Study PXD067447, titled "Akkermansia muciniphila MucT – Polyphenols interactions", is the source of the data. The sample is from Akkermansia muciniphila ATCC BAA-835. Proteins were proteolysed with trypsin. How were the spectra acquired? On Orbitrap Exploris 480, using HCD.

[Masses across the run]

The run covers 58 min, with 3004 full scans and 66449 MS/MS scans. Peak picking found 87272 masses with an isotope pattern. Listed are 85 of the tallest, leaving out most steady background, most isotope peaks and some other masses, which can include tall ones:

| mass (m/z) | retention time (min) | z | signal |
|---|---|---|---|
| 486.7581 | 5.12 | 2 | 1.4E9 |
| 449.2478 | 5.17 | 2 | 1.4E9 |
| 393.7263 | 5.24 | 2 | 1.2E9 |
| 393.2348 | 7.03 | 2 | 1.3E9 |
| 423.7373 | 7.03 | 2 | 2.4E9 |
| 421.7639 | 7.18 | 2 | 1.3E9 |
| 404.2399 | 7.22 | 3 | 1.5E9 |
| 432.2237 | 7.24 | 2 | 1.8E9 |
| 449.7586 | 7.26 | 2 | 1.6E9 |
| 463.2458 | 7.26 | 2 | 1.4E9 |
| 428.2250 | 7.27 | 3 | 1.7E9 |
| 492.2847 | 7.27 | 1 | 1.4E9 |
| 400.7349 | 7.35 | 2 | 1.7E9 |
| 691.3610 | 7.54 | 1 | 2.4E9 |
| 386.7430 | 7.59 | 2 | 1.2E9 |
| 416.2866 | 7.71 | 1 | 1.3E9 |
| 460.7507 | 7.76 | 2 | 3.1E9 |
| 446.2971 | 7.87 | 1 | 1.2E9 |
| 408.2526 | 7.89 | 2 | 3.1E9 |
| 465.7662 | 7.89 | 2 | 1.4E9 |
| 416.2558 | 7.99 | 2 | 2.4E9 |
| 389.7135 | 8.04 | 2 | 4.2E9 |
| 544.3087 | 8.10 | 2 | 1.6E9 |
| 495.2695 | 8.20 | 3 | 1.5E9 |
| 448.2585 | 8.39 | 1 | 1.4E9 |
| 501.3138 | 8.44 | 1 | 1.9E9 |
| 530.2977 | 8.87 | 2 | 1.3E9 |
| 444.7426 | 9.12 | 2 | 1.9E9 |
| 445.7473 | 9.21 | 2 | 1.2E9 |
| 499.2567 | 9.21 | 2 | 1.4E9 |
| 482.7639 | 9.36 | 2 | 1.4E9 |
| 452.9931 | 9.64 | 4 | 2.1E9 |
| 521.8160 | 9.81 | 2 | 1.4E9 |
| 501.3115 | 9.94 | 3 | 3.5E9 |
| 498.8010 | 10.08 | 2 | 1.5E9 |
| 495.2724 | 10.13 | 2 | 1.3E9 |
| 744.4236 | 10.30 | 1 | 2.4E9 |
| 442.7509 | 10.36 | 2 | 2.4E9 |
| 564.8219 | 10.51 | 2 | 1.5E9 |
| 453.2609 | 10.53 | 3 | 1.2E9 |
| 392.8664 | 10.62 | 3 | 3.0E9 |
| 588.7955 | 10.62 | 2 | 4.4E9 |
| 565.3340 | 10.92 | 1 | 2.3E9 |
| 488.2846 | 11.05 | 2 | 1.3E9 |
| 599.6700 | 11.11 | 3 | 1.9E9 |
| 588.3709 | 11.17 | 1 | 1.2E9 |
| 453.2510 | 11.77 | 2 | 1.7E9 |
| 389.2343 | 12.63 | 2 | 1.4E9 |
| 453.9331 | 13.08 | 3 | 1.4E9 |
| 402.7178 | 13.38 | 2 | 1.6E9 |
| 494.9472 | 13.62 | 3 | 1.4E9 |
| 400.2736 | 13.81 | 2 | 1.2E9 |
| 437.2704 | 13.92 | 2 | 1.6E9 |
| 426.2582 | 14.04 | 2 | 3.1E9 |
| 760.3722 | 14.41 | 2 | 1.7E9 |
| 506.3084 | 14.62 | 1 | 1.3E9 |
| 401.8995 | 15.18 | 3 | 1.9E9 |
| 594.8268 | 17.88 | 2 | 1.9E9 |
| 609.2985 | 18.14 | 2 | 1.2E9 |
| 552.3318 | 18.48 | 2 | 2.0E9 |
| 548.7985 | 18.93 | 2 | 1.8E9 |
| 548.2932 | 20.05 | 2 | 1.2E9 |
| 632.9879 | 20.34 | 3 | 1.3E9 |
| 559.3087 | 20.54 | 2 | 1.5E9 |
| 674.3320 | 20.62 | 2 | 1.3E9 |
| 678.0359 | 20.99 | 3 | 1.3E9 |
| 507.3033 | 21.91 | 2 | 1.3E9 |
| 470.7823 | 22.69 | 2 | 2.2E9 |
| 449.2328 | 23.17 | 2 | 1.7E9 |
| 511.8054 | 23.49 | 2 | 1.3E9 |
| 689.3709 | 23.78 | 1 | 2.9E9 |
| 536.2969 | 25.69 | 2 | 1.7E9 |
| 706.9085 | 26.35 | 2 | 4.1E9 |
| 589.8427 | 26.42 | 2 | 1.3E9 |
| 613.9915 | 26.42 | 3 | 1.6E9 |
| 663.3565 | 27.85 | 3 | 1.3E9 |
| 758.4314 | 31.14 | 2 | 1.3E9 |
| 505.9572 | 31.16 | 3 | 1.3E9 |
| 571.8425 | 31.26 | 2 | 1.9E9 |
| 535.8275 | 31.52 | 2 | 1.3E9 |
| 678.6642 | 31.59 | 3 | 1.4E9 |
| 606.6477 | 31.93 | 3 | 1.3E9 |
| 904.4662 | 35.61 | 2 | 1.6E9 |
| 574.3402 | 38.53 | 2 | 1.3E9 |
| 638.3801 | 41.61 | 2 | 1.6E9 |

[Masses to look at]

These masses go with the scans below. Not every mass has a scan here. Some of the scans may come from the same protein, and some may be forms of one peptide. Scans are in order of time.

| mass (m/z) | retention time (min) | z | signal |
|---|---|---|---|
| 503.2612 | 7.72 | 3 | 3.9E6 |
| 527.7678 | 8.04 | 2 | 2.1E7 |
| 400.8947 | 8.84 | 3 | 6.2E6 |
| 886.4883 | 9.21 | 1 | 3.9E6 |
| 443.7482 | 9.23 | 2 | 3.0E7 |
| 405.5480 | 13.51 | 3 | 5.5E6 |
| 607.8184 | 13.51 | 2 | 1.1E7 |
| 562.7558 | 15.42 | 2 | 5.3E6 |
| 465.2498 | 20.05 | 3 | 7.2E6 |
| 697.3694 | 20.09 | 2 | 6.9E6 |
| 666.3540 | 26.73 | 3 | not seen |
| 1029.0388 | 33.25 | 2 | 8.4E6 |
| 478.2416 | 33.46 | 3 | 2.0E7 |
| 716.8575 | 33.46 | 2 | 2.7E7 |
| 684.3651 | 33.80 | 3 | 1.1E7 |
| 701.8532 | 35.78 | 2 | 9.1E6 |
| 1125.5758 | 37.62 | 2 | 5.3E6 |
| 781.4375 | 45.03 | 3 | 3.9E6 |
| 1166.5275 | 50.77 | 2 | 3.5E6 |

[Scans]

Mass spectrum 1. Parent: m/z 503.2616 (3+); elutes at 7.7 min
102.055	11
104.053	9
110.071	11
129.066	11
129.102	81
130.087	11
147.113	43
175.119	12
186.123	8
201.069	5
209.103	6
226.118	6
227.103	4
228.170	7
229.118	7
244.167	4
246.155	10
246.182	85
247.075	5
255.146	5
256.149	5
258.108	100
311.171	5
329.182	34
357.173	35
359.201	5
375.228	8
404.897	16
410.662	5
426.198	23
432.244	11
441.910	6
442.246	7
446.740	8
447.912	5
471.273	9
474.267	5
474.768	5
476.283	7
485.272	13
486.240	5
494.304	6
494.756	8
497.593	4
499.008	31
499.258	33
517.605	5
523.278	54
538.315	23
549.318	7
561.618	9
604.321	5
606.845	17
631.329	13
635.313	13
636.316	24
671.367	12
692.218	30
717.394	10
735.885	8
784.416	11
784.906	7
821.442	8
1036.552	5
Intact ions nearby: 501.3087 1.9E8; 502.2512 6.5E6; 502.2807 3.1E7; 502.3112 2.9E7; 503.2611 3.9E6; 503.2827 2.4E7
Interpretation: AHEHSKTPC(+71.04)SVIK - 0.35
Protein: alpha-L-fucosidase (Amuc_0010, B2UL68), if the peptide is right
Interpreted peaks:
102.055	11	Imm-E
104.053	9	?
110.071	11	Imm-H
129.066	11	?
129.102	81	y1-H2O+
130.087	11	y1-NH3+
147.113	43	y1+
175.119	12	?
186.123	8	?
201.069	5	?
209.103	6	b2+
226.118	6	?
227.103	4	?
228.170	7	?
229.118	7	?
244.167	4	?
246.155	10	?
246.182	85	?
247.075	5	?
255.146	5	?
256.149	5	?
258.108	100	?
311.171	5	?
329.182	34	?
357.173	35	?
359.201	5	y6++
375.228	8	?
404.897	16	?
410.662	5	?
426.198	23	?
432.244	11	?
441.910	6	?
442.246	7	?
446.740	8	?
447.912	5	?
471.273	9	?
474.267	5	?
474.768	5	?
476.283	7	?
485.272	13	?
486.240	5	?
494.304	6	?
494.756	8	?
497.593	4	precursor-NH3+++
499.008	31	?
499.258	33	?
517.605	5	?
523.278	54	?
538.315	23	?
549.318	7	?
561.618	9	?
604.321	5	?
606.845	17	?
631.329	13	?
635.313	13	?
636.316	24	?
671.367	12	?
692.218	30	?
717.394	10	y6+
735.885	8	?
784.416	11	?
784.906	7	?
821.442	8	?
1036.552	5	?

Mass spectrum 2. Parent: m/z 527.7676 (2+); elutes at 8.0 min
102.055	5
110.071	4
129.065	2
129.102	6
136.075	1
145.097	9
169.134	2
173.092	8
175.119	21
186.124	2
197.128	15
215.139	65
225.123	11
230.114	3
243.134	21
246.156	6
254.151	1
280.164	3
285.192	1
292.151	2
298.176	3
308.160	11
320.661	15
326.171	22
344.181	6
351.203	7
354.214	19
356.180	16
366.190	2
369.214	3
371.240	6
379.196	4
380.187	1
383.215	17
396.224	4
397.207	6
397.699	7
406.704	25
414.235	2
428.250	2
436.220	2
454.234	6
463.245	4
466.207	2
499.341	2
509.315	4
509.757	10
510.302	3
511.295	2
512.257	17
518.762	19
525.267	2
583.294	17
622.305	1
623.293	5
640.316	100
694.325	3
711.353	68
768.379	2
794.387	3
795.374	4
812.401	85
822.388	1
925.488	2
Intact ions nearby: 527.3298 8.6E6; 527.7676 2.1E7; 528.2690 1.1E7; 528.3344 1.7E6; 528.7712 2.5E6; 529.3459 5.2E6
Interpretation: ELTAGAEHAR - 0.99
Protein: alpha-L-fucosidase (Amuc_0010, B2UL68)
Interpreted peaks:
102.055	5	a1+
110.071	4	Imm-H
129.065	2	internal-AG
129.102	6	?
136.075	1	?
145.097	9	internal-TA-CO
169.134	2	?
173.092	8	internal-TA
175.119	21	y1+
186.124	2	?
197.128	15	?
215.139	65	a2+
225.123	11	b2-H2O+
230.114	3	internal-TAG
243.134	21	b2+
246.156	6	y2+
254.151	1	?
280.164	3	?
285.192	1	?
292.151	2	y5++
298.176	3	?
308.160	11	?
320.661	15	y6++
326.171	22	b3-H2O+
344.181	6	b3+
351.203	7	?
354.214	19	?
356.180	16	y7++
366.190	2	y3-NH3+
369.214	3	?
371.240	6	?
379.196	4	?
380.187	1	?
383.215	17	y3+
396.224	4	?
397.207	6	b4-H2O+
397.699	7	y8-H2O++
406.704	25	y8++
414.235	2	?
428.250	2	?
436.220	2	?
454.234	6	b5-H2O+
463.245	4	y9++
466.207	2	?
499.341	2	?
509.315	4	?
509.757	10	?
510.302	3	?
511.295	2	?
512.257	17	y4+
518.762	19	precursor-H2O++
525.267	2	b6-H2O+
583.294	17	y5+
622.305	1	y6-H2O+
623.293	5	y6-NH3+
640.316	100	y6+
694.325	3	y7-NH3+
711.353	68	y7+
768.379	2	?
794.387	3	y8-H2O+
795.374	4	y8-NH3+
812.401	85	y8+
822.388	1	?
925.488	2	y9+

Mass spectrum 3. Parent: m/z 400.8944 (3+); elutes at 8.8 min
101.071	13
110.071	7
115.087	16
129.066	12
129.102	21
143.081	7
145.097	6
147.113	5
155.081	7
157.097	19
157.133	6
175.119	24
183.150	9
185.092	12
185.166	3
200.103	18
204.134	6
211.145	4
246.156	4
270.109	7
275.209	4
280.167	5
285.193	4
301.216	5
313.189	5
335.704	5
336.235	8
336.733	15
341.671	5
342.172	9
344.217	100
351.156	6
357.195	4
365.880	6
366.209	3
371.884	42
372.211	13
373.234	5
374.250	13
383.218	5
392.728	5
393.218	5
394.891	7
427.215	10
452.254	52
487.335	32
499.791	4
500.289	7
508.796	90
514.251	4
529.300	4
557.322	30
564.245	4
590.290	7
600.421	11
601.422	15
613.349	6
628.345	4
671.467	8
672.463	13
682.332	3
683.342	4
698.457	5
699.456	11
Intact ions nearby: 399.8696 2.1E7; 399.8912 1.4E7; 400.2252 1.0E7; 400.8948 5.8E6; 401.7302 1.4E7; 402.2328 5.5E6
Interpretation: SPLTDKRVER - 0.99
Protein: Miro domain protein (Amuc_1762, B2UMM4)
Interpreted peaks:
101.071	13	?
110.071	7	?
115.087	16	?
129.066	12	?
129.102	21	?
143.081	7	?
145.097	6	?
147.113	5	?
155.081	7	?
157.097	19	a2+
157.133	6	?
175.119	24	y1+
183.150	9	internal-PL-CO
185.092	12	b2+
185.166	3	?
200.103	18	?
204.134	6	?
211.145	4	internal-PL
246.156	4	?
270.109	7	?
275.209	4	?
280.167	5	y4++
285.193	4	?
301.216	5	?
313.189	5	?
335.704	5	y5-NH3++
336.235	8	?
336.733	15	?
341.671	5	?
342.172	9	?
344.217	100	y5++
351.156	6	?
357.195	4	?
365.880	6	?
366.209	3	?
371.884	42	y9+++
372.211	13	?
373.234	5	?
374.250	13	?
383.218	5	?
392.728	5	y6-H2O++
393.218	5	y6-NH3++
394.891	7	precursor-H2O+++
427.215	10	?
452.254	52	y7++
487.335	32	?
499.791	4	y8-H2O++
500.289	7	?
508.796	90	y8++
514.251	4	b5+
529.300	4	?
557.322	30	y9++
564.245	4	?
590.290	7	?
600.421	11	?
601.422	15	?
613.349	6	?
628.345	4	?
671.467	8	?
672.463	13	?
682.332	3	?
683.342	4	?
698.457	5	?
699.456	11	?
Further peaks fit a co-eluting peptide: GAAIIKAR [z=2] - b2+ 129.07, b3+ 200.10, y2+ 246.16, b4+ 313.19, y3+ 374.25, y4+ 487.34, y5+ 600.42

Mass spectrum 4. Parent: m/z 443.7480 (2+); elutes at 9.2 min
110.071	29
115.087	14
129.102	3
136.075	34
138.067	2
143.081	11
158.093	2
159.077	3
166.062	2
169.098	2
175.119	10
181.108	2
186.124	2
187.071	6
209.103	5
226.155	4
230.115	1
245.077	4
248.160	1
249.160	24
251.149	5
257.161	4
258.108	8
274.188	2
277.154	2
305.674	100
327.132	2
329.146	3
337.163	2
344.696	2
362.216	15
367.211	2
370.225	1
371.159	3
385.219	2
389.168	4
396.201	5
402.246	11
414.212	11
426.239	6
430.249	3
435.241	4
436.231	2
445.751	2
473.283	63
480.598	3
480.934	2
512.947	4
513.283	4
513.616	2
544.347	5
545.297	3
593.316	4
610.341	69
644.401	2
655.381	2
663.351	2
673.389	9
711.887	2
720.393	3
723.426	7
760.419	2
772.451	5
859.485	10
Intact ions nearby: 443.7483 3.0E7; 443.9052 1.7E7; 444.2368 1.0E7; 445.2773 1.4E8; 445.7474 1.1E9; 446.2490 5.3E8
Interpretation: YLHAQVR - 0.99
Protein: alpha-L-fucosidase (Amuc_0010, B2UL68)
Interpreted peaks:
110.071	29	Imm-H
115.087	14	?
129.102	3	?
136.075	34	Imm-Y
138.067	2	?
143.081	11	?
158.093	2	y1-NH3+
159.077	3	?
166.062	2	?
169.098	2	?
175.119	10	y1+
181.108	2	internal-HA-CO
186.124	2	?
187.071	6	?
209.103	5	internal-HA
226.155	4	?
230.115	1	?
245.077	4	?
248.160	1	?
249.160	24	a2+
251.149	5	internal-LH
257.161	4	y2-NH3+
258.108	8	?
274.188	2	y2+
277.154	2	b2+
305.674	100	y5++
327.132	2	?
329.146	3	?
337.163	2	internal-HAQ
344.696	2	?
362.216	15	y6++
367.211	2	?
370.225	1	?
371.159	3	?
385.219	2	y3-NH3+
389.168	4	?
396.201	5	b3-H2O+
402.246	11	y3+
414.212	11	b3+
426.239	6	?
430.249	3	?
435.241	4	?
436.231	2	internal-HAQV
445.751	2	?
473.283	63	y4+
480.598	3	?
480.934	2	?
512.947	4	?
513.283	4	?
513.616	2	?
544.347	5	?
545.297	3	?
593.316	4	y5-NH3+
610.341	69	y5+
644.401	2	?
655.381	2	?
663.351	2	?
673.389	9	?
711.887	2	?
720.393	3	?
723.426	7	y6+
760.419	2	?
772.451	5	?
859.485	10	?

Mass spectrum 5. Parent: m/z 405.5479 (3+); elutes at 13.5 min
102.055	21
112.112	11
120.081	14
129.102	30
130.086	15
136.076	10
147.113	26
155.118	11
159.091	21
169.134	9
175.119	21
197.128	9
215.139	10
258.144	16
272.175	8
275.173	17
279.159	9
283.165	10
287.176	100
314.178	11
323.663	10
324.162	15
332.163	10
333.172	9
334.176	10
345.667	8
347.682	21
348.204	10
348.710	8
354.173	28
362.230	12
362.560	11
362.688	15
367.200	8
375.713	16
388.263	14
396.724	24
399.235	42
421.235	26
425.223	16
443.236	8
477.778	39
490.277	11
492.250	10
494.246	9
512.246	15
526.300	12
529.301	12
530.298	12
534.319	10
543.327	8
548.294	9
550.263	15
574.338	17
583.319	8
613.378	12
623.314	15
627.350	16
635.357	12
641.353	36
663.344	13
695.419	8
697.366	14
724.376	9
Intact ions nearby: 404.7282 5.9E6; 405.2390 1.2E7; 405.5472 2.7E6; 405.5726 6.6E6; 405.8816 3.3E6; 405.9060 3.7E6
Interpretation: GRPGGSEWIQK - 0.99
Protein: alpha-L-fucosidase (Amuc_0010, B2UL68)
Interpreted peaks:
102.055	21	Imm-E
112.112	11	?
120.081	14	?
129.102	30	y1-H2O+
130.086	15	y1-NH3+
136.076	10	?
147.113	26	y1+
155.118	11	?
159.091	21	Imm-W
169.134	9	?
175.119	21	?
197.128	9	?
215.139	10	?
258.144	16	y2-NH3+
272.175	8	?
275.173	17	y2+
279.159	9	y4-NH3++
283.165	10	?
287.176	100	?
314.178	11	?
323.663	10	?
324.162	15	?
332.163	10	?
333.172	9	?
334.176	10	?
345.667	8	?
347.682	21	?
348.204	10	?
348.710	8	?
354.173	28	?
362.230	12	?
362.560	11	?
362.688	15	?
367.200	8	?
375.713	16	?
388.263	14	y3+
396.724	24	?
399.235	42	?
421.235	26	?
425.223	16	b5+
443.236	8	?
477.778	39	?
490.277	11	?
492.250	10	y9-H2O++
494.246	9	b6-H2O+
512.246	15	?
526.300	12	?
529.301	12	?
530.298	12	?
534.319	10	?
543.327	8	?
548.294	9	?
550.263	15	?
574.338	17	y4+
583.319	8	?
613.378	12	?
623.314	15	?
627.350	16	?
635.357	12	?
641.353	36	?
663.344	13	?
695.419	8	?
697.366	14	?
724.376	9	?

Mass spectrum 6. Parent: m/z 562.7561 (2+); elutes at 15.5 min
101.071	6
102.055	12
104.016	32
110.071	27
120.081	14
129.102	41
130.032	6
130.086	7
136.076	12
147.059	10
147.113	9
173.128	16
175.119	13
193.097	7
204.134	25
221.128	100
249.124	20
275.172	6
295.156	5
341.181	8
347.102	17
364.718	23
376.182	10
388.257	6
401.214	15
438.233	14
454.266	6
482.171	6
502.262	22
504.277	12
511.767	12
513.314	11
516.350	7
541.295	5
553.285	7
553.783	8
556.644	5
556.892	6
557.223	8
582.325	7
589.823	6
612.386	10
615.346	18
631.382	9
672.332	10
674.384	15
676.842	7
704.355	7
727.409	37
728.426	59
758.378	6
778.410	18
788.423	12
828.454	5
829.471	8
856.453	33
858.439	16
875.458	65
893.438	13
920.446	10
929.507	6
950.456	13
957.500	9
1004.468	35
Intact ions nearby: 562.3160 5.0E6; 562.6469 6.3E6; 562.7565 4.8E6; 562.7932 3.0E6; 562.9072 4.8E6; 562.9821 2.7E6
Interpretation: C(+71.04)GDYITPER - 0.40
Protein: alpha-L-fucosidase (Amuc_0010, B2UL68), if the peptide is right
Interpreted peaks:
101.071	6	?
102.055	12	Imm-E
104.016	32	?
110.071	27	?
120.081	14	?
129.102	41	?
130.032	6	?
130.086	7	?
136.076	12	Imm-Y
147.059	10	a1+
147.113	9	?
173.128	16	?
175.119	13	y1+
193.097	7	?
204.134	25	?
221.128	100	?
249.124	20	?
275.172	6	?
295.156	5	?
341.181	8	?
347.102	17	b3+
364.718	23	?
376.182	10	?
388.257	6	?
401.214	15	y3+
438.233	14	?
454.266	6	?
482.171	6	?
502.262	22	y4+
504.277	12	?
511.767	12	?
513.314	11	?
516.350	7	?
541.295	5	?
553.285	7	?
553.783	8	?
556.644	5	?
556.892	6	?
557.223	8	?
582.325	7	?
589.823	6	?
612.386	10	?
615.346	18	y5+
631.382	9	?
672.332	10	?
674.384	15	?
676.842	7	?
704.355	7	?
727.409	37	?
728.426	59	?
758.378	6	?
778.410	18	y6+
788.423	12	?
828.454	5	?
829.471	8	?
856.453	33	?
858.439	16	?
875.458	65	?
893.438	13	y7+
920.446	10	?
929.507	6	?
950.456	13	y8+
957.500	9	?
1004.468	35	?

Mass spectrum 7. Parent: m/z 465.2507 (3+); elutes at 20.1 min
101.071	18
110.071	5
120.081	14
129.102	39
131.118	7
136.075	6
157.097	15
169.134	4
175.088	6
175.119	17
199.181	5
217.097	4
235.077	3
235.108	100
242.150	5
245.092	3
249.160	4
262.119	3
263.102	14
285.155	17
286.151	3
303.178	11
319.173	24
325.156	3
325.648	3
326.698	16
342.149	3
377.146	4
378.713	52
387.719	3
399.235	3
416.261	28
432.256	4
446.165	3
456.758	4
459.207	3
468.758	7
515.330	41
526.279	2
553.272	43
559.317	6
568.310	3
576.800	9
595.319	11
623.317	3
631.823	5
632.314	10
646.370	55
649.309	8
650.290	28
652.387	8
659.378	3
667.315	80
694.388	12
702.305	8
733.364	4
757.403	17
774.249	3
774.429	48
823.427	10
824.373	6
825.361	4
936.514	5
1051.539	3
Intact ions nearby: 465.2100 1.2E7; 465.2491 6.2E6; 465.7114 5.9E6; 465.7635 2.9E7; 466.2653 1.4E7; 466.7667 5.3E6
Interpretation: LQTDLEVYKER - 0.90
Protein: Miro domain protein (Amuc_1762, B2UMM4)
Interpreted peaks:
101.071	18	Imm-Q
110.071	5	?
120.081	14	?
129.102	39	?
131.118	7	?
136.075	6	Imm-Y
157.097	15	?
169.134	4	?
175.088	6	?
175.119	17	y1+
199.181	5	?
217.097	4	?
235.077	3	?
235.108	100	?
242.150	5	b2+
245.092	3	?
249.160	4	?
262.119	3	?
263.102	14	?
285.155	17	?
286.151	3	y2-H2O+
303.178	11	?
319.173	24	?
325.156	3	?
325.648	3	?
326.698	16	?
342.149	3	?
377.146	4	?
378.713	52	?
387.719	3	?
399.235	3	?
416.261	28	?
432.256	4	y3+
446.165	3	?
456.758	4	?
459.207	3	?
468.758	7	y7++
515.330	41	?
526.279	2	y8++
553.272	43	?
559.317	6	?
568.310	3	?
576.800	9	y9++
595.319	11	y4+
623.317	3	?
631.823	5	y10-H2O++
632.314	10	y10-NH3++
646.370	55	?
649.309	8	?
650.290	28	?
652.387	8	?
659.378	3	?
667.315	80	?
694.388	12	y5+
702.305	8	?
733.364	4	?
757.403	17	?
774.249	3	?
774.429	48	?
823.427	10	y6+
824.373	6	?
825.361	4	?
936.514	5	y7+
1051.539	3	y8+
Further peaks fit a co-eluting peptide: GVQMVLQR [z=2] - b2+ 157.10, b3+ 285.16, y2+ 303.18, y3+ 416.26, y4+ 515.33, y5+ 646.37, y6+ 774.43

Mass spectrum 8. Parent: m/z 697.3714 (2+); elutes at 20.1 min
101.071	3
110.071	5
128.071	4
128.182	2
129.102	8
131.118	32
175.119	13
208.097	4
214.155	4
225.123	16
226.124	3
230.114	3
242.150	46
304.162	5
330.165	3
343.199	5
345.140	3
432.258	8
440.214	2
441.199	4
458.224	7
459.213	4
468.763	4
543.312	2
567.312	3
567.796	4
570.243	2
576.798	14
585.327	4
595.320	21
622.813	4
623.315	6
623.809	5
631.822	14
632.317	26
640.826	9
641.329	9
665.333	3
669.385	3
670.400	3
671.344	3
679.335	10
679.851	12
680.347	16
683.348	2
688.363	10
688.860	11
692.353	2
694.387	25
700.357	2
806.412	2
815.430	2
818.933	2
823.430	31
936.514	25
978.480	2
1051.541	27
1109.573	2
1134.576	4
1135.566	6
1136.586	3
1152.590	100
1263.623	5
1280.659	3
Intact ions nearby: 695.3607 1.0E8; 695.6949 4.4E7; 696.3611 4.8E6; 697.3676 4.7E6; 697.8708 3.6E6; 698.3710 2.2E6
Same neutral mass as scan 7, at another charge and at about the same time. Shared peaks include scan 7's y3+, y4+, y5+, y6+, y7+, y7++, y8+ and y9++.
Interpretation: LQTDLEVYKER - 0.99
Protein: Miro domain protein (Amuc_1762, B2UMM4)
Interpreted peaks:
101.071	3	Imm-Q
110.071	5	?
128.071	4	?
128.182	2	?
129.102	8	?
131.118	32	?
175.119	13	y1+
208.097	4	?
214.155	4	a2+
225.123	16	b2-NH3+
226.124	3	b2-NH3+ isotope
230.114	3	internal-QT
242.150	46	b2+
304.162	5	y2+
330.165	3	internal-TDL
343.199	5	b3+
345.140	3	internal-QTD
432.258	8	y3+
440.214	2	b4-H2O+
441.199	4	b4-NH3+
458.224	7	b4+
459.213	4	?
468.763	4	y7++
543.312	2	?
567.312	3	?
567.796	4	y9-H2O++
570.243	2	?
576.798	14	y9++
585.327	4	?
595.320	21	y4+
622.813	4	?
623.315	6	?
623.809	5	?
631.822	14	y10-H2O++
632.317	26	y10-NH3++
640.826	9	y10++
641.329	9	y10++ isotope
665.333	3	?
669.385	3	?
670.400	3	?
671.344	3	?
679.335	10	?
679.851	12	?
680.347	16	?
683.348	2	?
688.363	10	precursor-H2O++
688.860	11	precursor-NH3++
692.353	2	?
694.387	25	y5+
700.357	2	b6+
806.412	2	y6-NH3+
815.430	2	?
818.933	2	?
823.430	31	y6+
936.514	25	y7+
978.480	2	?
1051.541	27	y8+
1109.573	2	?
1134.576	4	y9-H2O+
1135.566	6	y9-NH3+
1136.586	3	?
1152.590	100	y9+
1263.623	5	y10-NH3+
1280.659	3	y10+

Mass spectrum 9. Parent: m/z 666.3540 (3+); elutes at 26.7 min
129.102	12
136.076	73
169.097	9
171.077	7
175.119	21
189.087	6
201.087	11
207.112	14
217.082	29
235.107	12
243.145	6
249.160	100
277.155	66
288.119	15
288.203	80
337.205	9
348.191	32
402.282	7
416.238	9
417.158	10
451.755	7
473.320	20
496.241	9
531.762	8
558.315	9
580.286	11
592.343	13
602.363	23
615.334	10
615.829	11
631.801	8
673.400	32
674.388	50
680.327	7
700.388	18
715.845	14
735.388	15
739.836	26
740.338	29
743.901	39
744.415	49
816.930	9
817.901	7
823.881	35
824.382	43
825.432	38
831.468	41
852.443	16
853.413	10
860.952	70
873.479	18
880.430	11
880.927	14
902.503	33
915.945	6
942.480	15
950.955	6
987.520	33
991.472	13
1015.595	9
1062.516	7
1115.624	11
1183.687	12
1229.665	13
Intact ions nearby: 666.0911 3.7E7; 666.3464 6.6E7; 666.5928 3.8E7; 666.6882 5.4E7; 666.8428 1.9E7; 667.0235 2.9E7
Interpretation: LYAYSGLNKNQAGTLDLR - 0.99
Protein: alpha-L-fucosidase (Amuc_0010, B2UL68)
Interpreted peaks:
129.102	12	?
136.076	73	Imm-Y
169.097	9	?
171.077	7	?
175.119	21	y1+
189.087	6	?
201.087	11	?
207.112	14	internal-YA-CO
217.082	29	?
235.107	12	internal-YA
243.145	6	internal-NK
249.160	100	a2+
277.155	66	b2+
288.119	15	?
288.203	80	y2+
337.205	9	?
348.191	32	b3+
402.282	7	?
416.238	9	?
417.158	10	?
451.755	7	?
473.320	20	?
496.241	9	?
531.762	8	?
558.315	9	y10++
580.286	11	?
592.343	13	?
602.363	23	?
615.334	10	y11++
615.829	11	?
631.801	8	?
673.400	32	?
674.388	50	y6+
680.327	7	?
700.388	18	y13++
715.845	14	?
735.388	15	y14-NH3++
739.836	26	?
740.338	29	?
743.901	39	y14++
744.415	49	?
816.930	9	y15-NH3++
817.901	7	?
823.881	35	?
824.382	43	?
825.432	38	y15++
831.468	41	?
852.443	16	y16-NH3++
853.413	10	?
860.952	70	y16++
873.479	18	y8+
880.430	11	?
880.927	14	?
902.503	33	?
915.945	6	?
942.480	15	y17++
950.955	6	?
987.520	33	y9+
991.472	13	?
1015.595	9	?
1062.516	7	?
1115.624	11	y10+
1183.687	12	?
1229.665	13	y11+
Further peaks fit a co-eluting peptide: TDAEAPHRPSTWEPALASAAEAVKR [z=4] - b2+ 217.08, b3+ 288.12, y3+ 402.28, y4+ 473.32, y5+ 602.36, y6+ 673.40, y8+ 831.47, y9+ 902.50, y10+ 1015.60, y12+ 1183.69

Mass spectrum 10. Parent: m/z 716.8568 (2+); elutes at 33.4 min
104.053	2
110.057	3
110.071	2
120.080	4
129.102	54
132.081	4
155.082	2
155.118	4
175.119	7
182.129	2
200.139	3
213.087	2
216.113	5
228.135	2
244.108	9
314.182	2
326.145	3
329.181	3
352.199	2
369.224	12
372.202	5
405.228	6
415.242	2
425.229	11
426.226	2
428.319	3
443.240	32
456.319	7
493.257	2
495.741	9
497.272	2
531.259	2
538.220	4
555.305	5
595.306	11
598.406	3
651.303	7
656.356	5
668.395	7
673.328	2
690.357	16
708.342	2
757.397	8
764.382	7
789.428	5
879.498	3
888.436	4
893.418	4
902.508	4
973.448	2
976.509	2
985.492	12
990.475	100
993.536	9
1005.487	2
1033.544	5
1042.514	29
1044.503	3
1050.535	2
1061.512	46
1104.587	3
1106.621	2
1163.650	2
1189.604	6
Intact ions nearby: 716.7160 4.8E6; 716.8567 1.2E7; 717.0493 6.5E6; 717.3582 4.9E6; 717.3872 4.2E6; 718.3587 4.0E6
Interpretation: GWKAPELMDMVR - 0.99
Protein: alpha-L-fucosidase (Amuc_0010, B2UL68)
Interpreted peaks:
104.053	2	Imm-M
110.057	3	?
110.071	2	?
120.080	4	?
129.102	54	?
132.081	4	?
155.082	2	?
155.118	4	?
175.119	7	y1+
182.129	2	?
200.139	3	internal-KA
213.087	2	?
216.113	5	a2+
228.135	2	?
244.108	9	b2+
314.182	2	?
326.145	3	?
329.181	3	?
352.199	2	?
369.224	12	?
372.202	5	b3+
405.228	6	y3+
415.242	2	a4+
425.229	11	b4-H2O+
426.226	2	?
428.319	3	?
443.240	32	b4+
456.319	7	?
493.257	2	?
495.741	9	y8++
497.272	2	?
531.259	2	y9++
538.220	4	?
555.305	5	?
595.306	11	y10++
598.406	3	?
651.303	7	?
656.356	5	?
668.395	7	?
673.328	2	?
690.357	16	?
708.342	2	precursor-NH3++
757.397	8	?
764.382	7	y6+
789.428	5	?
879.498	3	?
888.436	4	?
893.418	4	y7+
902.508	4	?
973.448	2	y8-NH3+
976.509	2	?
985.492	12	?
990.475	100	y8+
993.536	9	?
1005.487	2	?
1033.544	5	?
1042.514	29	?
1044.503	3	?
1050.535	2	?
1061.512	46	y9+
1104.587	3	?
1106.621	2	?
1163.650	2	?
1189.604	6	y10+
Further peaks fit a co-eluting peptide: KITIPDPNNIGPMTTWPPR [z=3] - y3+ 369.22, b4+ 456.32, y4+ 555.31, y5+ 656.36, b6+ 668.40, y6+ 757.40, b8+ 879.50, y7+ 888.44, y8+ 985.49, b9+ 993.54, y9+ 1042.51, b10+ 1106.62

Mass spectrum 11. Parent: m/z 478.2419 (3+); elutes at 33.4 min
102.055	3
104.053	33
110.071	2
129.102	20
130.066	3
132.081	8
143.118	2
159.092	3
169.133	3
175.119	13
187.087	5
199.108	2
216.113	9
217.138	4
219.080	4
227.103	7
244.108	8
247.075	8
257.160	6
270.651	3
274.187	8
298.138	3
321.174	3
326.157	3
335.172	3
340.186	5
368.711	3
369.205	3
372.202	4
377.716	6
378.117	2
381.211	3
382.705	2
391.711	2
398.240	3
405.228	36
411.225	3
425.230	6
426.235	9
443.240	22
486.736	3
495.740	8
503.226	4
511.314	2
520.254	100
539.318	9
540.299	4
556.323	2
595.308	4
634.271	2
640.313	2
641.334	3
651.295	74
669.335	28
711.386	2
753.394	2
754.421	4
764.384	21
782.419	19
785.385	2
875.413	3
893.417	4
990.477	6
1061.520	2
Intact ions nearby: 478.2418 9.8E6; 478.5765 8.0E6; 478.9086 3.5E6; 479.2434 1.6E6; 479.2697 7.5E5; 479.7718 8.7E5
Same neutral mass as scan 10, in a different charge state and at about the same time. Recurring here: scan 10's y1+, y3+, y6+, y7+, y8+, y8++, y9+ and y10++.
Interpretation: GWKAPELMDMVR - 0.99
Protein: alpha-L-fucosidase (Amuc_0010, B2UL68)
Interpreted peaks:
102.055	3	Imm-E
104.053	33	Imm-M
110.071	2	?
129.102	20	?
130.066	3	?
132.081	8	?
143.118	2	?
159.092	3	Imm-W
169.133	3	?
175.119	13	y1+
187.087	5	?
199.108	2	internal-PE-CO
216.113	9	a2+
217.138	4	?
219.080	4	internal-MD-CO
227.103	7	internal-PE
244.108	8	b2+
247.075	8	internal-MD
257.160	6	y2-NH3+
270.651	3	b5++
274.187	8	y2+
298.138	3	internal-APE
321.174	3	?
326.157	3	?
335.172	3	b6++
340.186	5	internal-PEL
368.711	3	?
369.205	3	?
372.202	4	b3+
377.716	6	?
378.117	2	internal-MDM
381.211	3	?
382.705	2	b7-H2O++
391.711	2	b7++
398.240	3	?
405.228	36	y3+
411.225	3	internal-APEL
425.230	6	b4-H2O+
426.235	9	internal-KAPE
443.240	22	b4+
486.736	3	y8-H2O++
495.740	8	y8++
503.226	4	y4-NH3+
511.314	2	?
520.254	100	y4+
539.318	9	?
540.299	4	?
556.323	2	?
595.308	4	y10++
634.271	2	y5-NH3+
640.313	2	?
641.334	3	?
651.295	74	y5+
669.335	28	b6+
711.386	2	?
753.394	2	?
754.421	4	a7+
764.384	21	y6+
782.419	19	b7+
785.385	2	?
875.413	3	y7-H2O+
893.417	4	y7+
990.477	6	y8+
1061.520	2	y9+

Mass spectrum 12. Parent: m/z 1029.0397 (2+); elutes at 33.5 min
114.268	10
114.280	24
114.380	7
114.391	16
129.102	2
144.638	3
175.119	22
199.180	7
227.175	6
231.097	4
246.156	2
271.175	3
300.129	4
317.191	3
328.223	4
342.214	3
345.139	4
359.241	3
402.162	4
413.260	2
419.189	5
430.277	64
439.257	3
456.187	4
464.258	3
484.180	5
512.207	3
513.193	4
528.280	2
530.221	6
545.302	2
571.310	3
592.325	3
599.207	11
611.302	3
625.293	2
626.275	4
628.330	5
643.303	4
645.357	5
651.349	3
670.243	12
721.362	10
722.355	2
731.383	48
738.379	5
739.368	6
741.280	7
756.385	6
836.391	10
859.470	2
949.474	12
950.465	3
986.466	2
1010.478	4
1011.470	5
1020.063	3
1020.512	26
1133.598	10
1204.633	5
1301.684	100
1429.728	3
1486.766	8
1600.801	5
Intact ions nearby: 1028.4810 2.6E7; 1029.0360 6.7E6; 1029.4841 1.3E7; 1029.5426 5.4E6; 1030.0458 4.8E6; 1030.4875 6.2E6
Interpretation: IITENGQPALALDEQFAAR - 0.99
Protein: alpha-L-fucosidase (Amuc_0010, B2UL68)
Interpreted peaks:
114.268	10	?
114.280	24	?
114.380	7	?
114.391	16	?
129.102	2	?
144.638	3	?
175.119	22	y1+
199.180	7	a2+
227.175	6	b2+
231.097	4	internal-TE
246.156	2	y2+
271.175	3	?
300.129	4	internal-NGQ
317.191	3	y3+
328.223	4	b3+
342.214	3	?
345.139	4	internal-TEN
359.241	3	?
402.162	4	internal-TENG
413.260	2	?
419.189	5	?
430.277	64	?
439.257	3	b4-H2O+
456.187	4	?
464.258	3	y4+
484.180	5	?
512.207	3	?
513.193	4	?
528.280	2	?
530.221	6	?
545.302	2	?
571.310	3	b5+
592.325	3	y5+
599.207	11	?
611.302	3	b6-NH3+
625.293	2	?
626.275	4	?
628.330	5	b6+
643.303	4	?
645.357	5	?
651.349	3	y12++
670.243	12	?
721.362	10	y6+
722.355	2	?
731.383	48	?
738.379	5	b7-H2O+
739.368	6	b7-NH3+
741.280	7	?
756.385	6	b7+
836.391	10	y7+
859.470	2	?
949.474	12	y8+
950.465	3	?
986.466	2	?
1010.478	4	?
1011.470	5	?
1020.063	3	?
1020.512	26	y9+
1133.598	10	y10+
1204.633	5	y11+
1301.684	100	y12+
1429.728	3	y13+
1486.766	8	y14+
1600.801	5	y15+

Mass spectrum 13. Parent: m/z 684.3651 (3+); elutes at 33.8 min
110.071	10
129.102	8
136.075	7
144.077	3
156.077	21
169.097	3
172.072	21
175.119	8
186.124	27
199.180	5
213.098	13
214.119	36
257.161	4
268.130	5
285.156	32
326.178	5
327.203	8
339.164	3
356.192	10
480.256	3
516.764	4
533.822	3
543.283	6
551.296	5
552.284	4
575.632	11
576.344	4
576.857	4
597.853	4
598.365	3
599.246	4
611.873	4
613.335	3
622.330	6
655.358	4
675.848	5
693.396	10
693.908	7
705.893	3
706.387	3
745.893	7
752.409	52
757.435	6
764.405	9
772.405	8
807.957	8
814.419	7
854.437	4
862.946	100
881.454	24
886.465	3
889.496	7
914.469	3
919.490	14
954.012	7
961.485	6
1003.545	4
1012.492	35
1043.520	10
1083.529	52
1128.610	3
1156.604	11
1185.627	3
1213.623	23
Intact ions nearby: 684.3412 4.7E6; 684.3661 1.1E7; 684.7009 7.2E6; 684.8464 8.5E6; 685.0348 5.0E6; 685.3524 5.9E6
Interpretation: NVIPHAVRDVADAAAAFSAR - 0.90
Protein: Miro domain protein (Amuc_1762, B2UMM4)
Interpreted peaks:
110.071	10	Imm-H
129.102	8	?
136.075	7	?
144.077	3	?
156.077	21	?
169.097	3	?
172.072	21	?
175.119	8	y1+
186.124	27	a2+
199.180	5	?
213.098	13	?
214.119	36	b2+
257.161	4	?
268.130	5	?
285.156	32	?
326.178	5	?
327.203	8	b3+
339.164	3	?
356.192	10	?
480.256	3	y4+
516.764	4	y11-NH3++
533.822	3	?
543.283	6	?
551.296	5	y5+
552.284	4	?
575.632	11	y17+++
576.344	4	?
576.857	4	?
597.853	4	?
598.365	3	?
599.246	4	?
611.873	4	?
613.335	3	?
622.330	6	y6+
655.358	4	?
675.848	5	?
693.396	10	?
693.908	7	?
705.893	3	?
706.387	3	?
745.893	7	y15++
752.409	52	?
757.435	6	?
764.405	9	y8+
772.405	8	?
807.957	8	?
814.419	7	y16++
854.437	4	y17-NH3++
862.946	100	y17++
881.454	24	?
886.465	3	?
889.496	7	?
914.469	3	?
919.490	14	y18++
954.012	7	?
961.485	6	?
1003.545	4	?
1012.492	35	?
1043.520	10	?
1083.529	52	?
1128.610	3	?
1156.604	11	?
1185.627	3	?
1213.623	23	?
Further peaks fit a co-eluting peptide: NGLAMEPVYAFR [z=2] - b2+ 172.07, b3+ 285.16, b4+ 356.19, y5+ 655.36, y6+ 752.41, y7+ 881.45, y8+ 1012.49, y9+ 1083.53

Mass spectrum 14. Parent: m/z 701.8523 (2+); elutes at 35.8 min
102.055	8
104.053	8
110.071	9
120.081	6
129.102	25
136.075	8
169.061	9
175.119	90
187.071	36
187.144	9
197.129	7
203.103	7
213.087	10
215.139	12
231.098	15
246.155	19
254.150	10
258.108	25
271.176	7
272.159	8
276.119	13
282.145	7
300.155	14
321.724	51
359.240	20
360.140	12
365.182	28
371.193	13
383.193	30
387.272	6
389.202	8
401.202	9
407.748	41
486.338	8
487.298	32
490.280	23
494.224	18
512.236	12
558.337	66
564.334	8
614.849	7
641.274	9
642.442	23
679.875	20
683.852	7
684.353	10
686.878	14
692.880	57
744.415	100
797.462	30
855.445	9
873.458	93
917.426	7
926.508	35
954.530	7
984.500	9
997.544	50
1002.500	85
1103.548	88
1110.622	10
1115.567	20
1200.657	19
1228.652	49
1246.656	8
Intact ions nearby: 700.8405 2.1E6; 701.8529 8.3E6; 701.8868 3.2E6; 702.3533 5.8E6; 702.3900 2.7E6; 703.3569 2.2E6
Interpretation: EGLTEEWAQLAR - 0.99
Protein: alpha-L-fucosidase (Amuc_0010, B2UL68)
Interpreted peaks:
102.055	8	a1+
104.053	8	?
110.071	9	?
120.081	6	?
129.102	25	?
136.075	8	?
169.061	9	b2-H2O+
175.119	90	y1+
187.071	36	b2+
187.144	9	internal-LT-CO
197.129	7	internal-LT-H2O
203.103	7	internal-TE-CO
213.087	10	internal-TE-H2O
215.139	12	internal-LT
231.098	15	internal-TE
246.155	19	y2+
254.150	10	?
258.108	25	?
271.176	7	?
272.159	8	a3+
276.119	13	?
282.145	7	b3-H2O+
300.155	14	b3+
321.724	51	?
359.240	20	y3+
360.140	12	internal-TEE
365.182	28	?
371.193	13	?
383.193	30	b4-H2O+
387.272	6	?
389.202	8	?
401.202	9	b4+
407.748	41	?
486.338	8	?
487.298	32	y4+
490.280	23	?
494.224	18	?
512.236	12	b5-H2O+
558.337	66	y5+
564.334	8	?
614.849	7	?
641.274	9	b6-H2O+
642.442	23	?
679.875	20	?
683.852	7	?
684.353	10	?
686.878	14	?
692.880	57	?
744.415	100	y6+
797.462	30	?
855.445	9	y7-H2O+
873.458	93	y7+
917.426	7	?
926.508	35	?
954.530	7	?
984.500	9	?
997.544	50	?
1002.500	85	y8+
1103.548	88	y9+
1110.622	10	?
1115.567	20	?
1200.657	19	?
1228.652	49	?
1246.656	8	?

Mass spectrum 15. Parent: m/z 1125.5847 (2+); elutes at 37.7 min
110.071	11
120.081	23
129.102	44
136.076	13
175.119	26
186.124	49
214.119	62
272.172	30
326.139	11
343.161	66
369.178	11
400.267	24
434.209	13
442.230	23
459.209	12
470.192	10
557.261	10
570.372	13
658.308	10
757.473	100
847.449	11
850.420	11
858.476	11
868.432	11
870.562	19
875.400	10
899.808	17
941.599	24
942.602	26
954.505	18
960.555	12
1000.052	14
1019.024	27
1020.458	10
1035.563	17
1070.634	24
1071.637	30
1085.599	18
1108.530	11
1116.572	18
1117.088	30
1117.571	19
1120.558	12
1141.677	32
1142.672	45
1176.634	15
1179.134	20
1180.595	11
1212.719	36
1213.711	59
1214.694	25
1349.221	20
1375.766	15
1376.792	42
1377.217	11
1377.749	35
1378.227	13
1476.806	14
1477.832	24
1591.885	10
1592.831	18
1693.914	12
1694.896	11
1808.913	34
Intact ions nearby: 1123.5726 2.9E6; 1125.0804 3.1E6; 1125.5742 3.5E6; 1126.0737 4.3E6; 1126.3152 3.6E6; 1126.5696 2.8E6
Interpretation: NVEVDTDTYAAEALPLFKPR picked at isotope +1 - 0.99
Protein: alpha-L-fucosidase (Amuc_0010, B2UL68)
Interpreted peaks:
110.071	11	?
120.081	23	Imm-F
129.102	44	?
136.076	13	Imm-Y
175.119	26	y1+
186.124	49	a2+
214.119	62	b2+
272.172	30	y2+
326.139	11	b3-NH3+
343.161	66	b3+
369.178	11	?
400.267	24	y3+
434.209	13	?
442.230	23	b4+
459.209	12	?
470.192	10	?
557.261	10	b5+
570.372	13	?
658.308	10	b6+
757.473	100	y6+
847.449	11	?
850.420	11	?
858.476	11	?
868.432	11	?
870.562	19	y7+
875.400	10	?
899.808	17	?
941.599	24	y8+
942.602	26	y8+ isotope
954.505	18	?
960.555	12	?
1000.052	14	?
1019.024	27	?
1020.458	10	?
1035.563	17	?
1070.634	24	y9+
1071.637	30	y9+ isotope
1085.599	18	?
1108.530	11	?
1116.572	18	precursor-NH3++
1117.088	30	?
1117.571	19	?
1120.558	12	?
1141.677	32	y10+
1142.672	45	y10+ isotope
1176.634	15	?
1179.134	20	?
1180.595	11	?
1212.719	36	y11+
1213.711	59	?
1214.694	25	?
1349.221	20	?
1375.766	15	y12+
1376.792	42	?
1377.217	11	?
1377.749	35	?
1378.227	13	?
1476.806	14	y13+
1477.832	24	?
1591.885	10	?
1592.831	18	?
1693.914	12	?
1694.896	11	?
1808.913	34	?

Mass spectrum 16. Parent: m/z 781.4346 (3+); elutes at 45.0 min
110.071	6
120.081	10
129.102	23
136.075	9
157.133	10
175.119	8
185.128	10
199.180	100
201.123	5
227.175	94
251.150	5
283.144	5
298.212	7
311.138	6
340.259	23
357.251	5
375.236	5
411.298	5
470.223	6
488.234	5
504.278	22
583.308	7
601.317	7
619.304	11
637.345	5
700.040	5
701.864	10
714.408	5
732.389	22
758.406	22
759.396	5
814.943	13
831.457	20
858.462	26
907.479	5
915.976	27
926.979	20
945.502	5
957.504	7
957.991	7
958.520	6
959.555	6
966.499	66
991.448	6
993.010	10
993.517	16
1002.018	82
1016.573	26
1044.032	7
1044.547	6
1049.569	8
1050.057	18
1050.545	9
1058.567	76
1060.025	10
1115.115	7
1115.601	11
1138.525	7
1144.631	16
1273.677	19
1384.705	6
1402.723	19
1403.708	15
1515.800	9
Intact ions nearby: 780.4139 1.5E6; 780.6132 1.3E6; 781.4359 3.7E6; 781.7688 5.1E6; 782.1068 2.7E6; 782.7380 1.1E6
Interpretation: LLLATDSLLEEQGKVLDELSR - 0.99
Protein: Miro domain protein (Amuc_1762, B2UMM4)
Interpreted peaks:
110.071	6	?
120.081	10	?
129.102	23	?
136.075	9	?
157.133	10	internal-LA-CO
175.119	8	y1+
185.128	10	internal-LA
199.180	100	a2+
201.123	5	internal-SL
227.175	94	b2+
251.150	5	?
283.144	5	?
298.212	7	internal-LLA
311.138	6	?
340.259	23	b3+
357.251	5	?
375.236	5	y3+
411.298	5	b4+
470.223	6	?
488.234	5	?
504.278	22	y4+
583.308	7	?
601.317	7	?
619.304	11	y5+
637.345	5	y11++
700.040	5	?
701.864	10	y12++
714.408	5	b7+
732.389	22	y6+
758.406	22	y13++
759.396	5	?
814.943	13	y14++
831.457	20	y7+
858.462	26	y15++
907.479	5	?
915.976	27	y16++
926.979	20	?
945.502	5	?
957.504	7	y17-H2O++
957.991	7	y17-NH3++
958.520	6	?
959.555	6	y8+
966.499	66	y17++
991.448	6	?
993.010	10	y18-H2O++
993.517	16	y18-H2O++ isotope
1002.018	82	y18++
1016.573	26	y9+
1044.032	7	?
1044.547	6	?
1049.569	8	?
1050.057	18	y19-NH3++
1050.545	9	?
1058.567	76	y19++
1060.025	10	?
1115.115	7	?
1115.601	11	?
1138.525	7	?
1144.631	16	y10+
1273.677	19	y11+
1384.705	6	y12-H2O+
1402.723	19	y12+
1403.708	15	?
1515.800	9	y13+

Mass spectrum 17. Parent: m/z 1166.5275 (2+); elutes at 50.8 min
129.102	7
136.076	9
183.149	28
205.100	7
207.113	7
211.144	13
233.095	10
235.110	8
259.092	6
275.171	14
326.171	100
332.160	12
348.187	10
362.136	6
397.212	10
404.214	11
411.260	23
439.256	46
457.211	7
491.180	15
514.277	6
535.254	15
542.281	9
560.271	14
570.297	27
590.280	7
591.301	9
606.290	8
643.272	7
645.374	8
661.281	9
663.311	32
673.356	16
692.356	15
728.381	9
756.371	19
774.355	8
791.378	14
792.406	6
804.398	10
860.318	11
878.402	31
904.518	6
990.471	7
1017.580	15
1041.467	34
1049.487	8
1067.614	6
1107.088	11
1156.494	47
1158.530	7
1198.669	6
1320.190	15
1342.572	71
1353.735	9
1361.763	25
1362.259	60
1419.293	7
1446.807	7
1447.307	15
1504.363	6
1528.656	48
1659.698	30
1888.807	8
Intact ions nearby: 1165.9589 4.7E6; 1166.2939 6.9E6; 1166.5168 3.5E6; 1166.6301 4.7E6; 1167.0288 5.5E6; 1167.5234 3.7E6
Interpretation: YAPIDIMWWDYSQGAMEGAK - 0.99
Protein: alpha-L-fucosidase (Amuc_0010, B2UL68)
Interpreted peaks:
129.102	7	y1-H2O+
136.076	9	Imm-Y
183.149	28	internal-PI-CO
205.100	7	?
207.113	7	a2+
211.144	13	internal-PI
233.095	10	?
235.110	8	b2+
259.092	6	?
275.171	14	y3+
326.171	100	internal-PID
332.160	12	b3+
348.187	10	?
362.136	6	?
397.212	10	?
404.214	11	y4+
411.260	23	?
439.256	46	internal-PIDI
457.211	7	?
491.180	15	?
514.277	6	?
535.254	15	y5+
542.281	9	?
560.271	14	b5+
570.297	27	internal-PIDIM
590.280	7	?
591.301	9	?
606.290	8	y6+
643.272	7	?
645.374	8	?
661.281	9	?
663.311	32	y7+
673.356	16	b6+
692.356	15	?
728.381	9	?
756.371	19	internal-PIDIMW
774.355	8	?
791.378	14	y8+
792.406	6	?
804.398	10	b7+
860.318	11	?
878.402	31	y9+
904.518	6	?
990.471	7	b8+
1017.580	15	?
1041.467	34	y10+
1049.487	8	?
1067.614	6	?
1107.088	11	?
1156.494	47	y11+
1158.530	7	?
1198.669	6	?
1320.190	15	?
1342.572	71	y12+
1353.735	9	?
1361.763	25	?
1362.259	60	?
1419.293	7	?
1446.807	7	?
1447.307	15	?
1504.363	6	?
1528.656	48	y13+
1659.698	30	y14+
1888.807	8	?

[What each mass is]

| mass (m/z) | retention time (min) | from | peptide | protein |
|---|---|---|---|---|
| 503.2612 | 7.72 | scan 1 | AHEHSKTPC(+71.04)SVIK (only a guess) | alpha-L-fucosidase (B2UL68), if the peptide is right |
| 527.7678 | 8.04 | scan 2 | ELTAGAEHAR | alpha-L-fucosidase (B2UL68) |
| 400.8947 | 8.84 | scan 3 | SPLTDKRVER | Miro domain protein (B2UMM4) |
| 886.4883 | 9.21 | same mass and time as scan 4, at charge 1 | YLHAQVR | alpha-L-fucosidase (B2UL68) |
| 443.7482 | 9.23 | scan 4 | YLHAQVR | alpha-L-fucosidase (B2UL68) |
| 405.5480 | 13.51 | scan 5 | GRPGGSEWIQK | alpha-L-fucosidase (B2UL68) |
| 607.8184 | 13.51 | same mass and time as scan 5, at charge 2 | GRPGGSEWIQK | alpha-L-fucosidase (B2UL68) |
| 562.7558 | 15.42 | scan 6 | C(+71.04)GDYITPER (only a guess) | alpha-L-fucosidase (B2UL68), if the peptide is right |
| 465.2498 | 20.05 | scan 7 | LQTDLEVYKER | Miro domain protein (B2UMM4) |
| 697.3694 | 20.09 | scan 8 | LQTDLEVYKER | Miro domain protein (B2UMM4) |
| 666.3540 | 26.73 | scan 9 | LYAYSGLNKNQAGTLDLR | alpha-L-fucosidase (B2UL68) |
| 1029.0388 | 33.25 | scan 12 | IITENGQPALALDEQFAAR | alpha-L-fucosidase (B2UL68) |
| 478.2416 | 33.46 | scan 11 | GWKAPELMDMVR | alpha-L-fucosidase (B2UL68) |
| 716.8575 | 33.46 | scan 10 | GWKAPELMDMVR | alpha-L-fucosidase (B2UL68) |
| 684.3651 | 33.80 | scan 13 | NVIPHAVRDVADAAAAFSAR | Miro domain protein (B2UMM4) |
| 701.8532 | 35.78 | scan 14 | EGLTEEWAQLAR | alpha-L-fucosidase (B2UL68) |
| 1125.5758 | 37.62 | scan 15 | NVEVDTDTYAAEALPLFKPR picked at isotope +1 | alpha-L-fucosidase (B2UL68) |
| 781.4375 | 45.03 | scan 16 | LLLATDSLLEEQGKVLDELSR | Miro domain protein (B2UMM4) |
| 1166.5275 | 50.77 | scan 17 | YAPIDIMWWDYSQGAMEGAK | alpha-L-fucosidase (B2UL68) |

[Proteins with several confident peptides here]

- Scans 2, 4, 5, 9, 10, 11, 12, 14, 15 and 17: 9 peptides of alpha-L-fucosidase (Amuc_0010, B2UL68). These scans cover residues 26-44, 117-159, 258-264, 270-301, 313-330 and 468-477 of its 538 residues. Scans 1 and 6 may belong here too.
- Scans 3, 7, 8, 13 and 16: 4 peptides of Miro domain protein (Amuc_1762, B2UMM4). These scans cover residues 7-26, 234-264 and 390-400 of its 555 residues.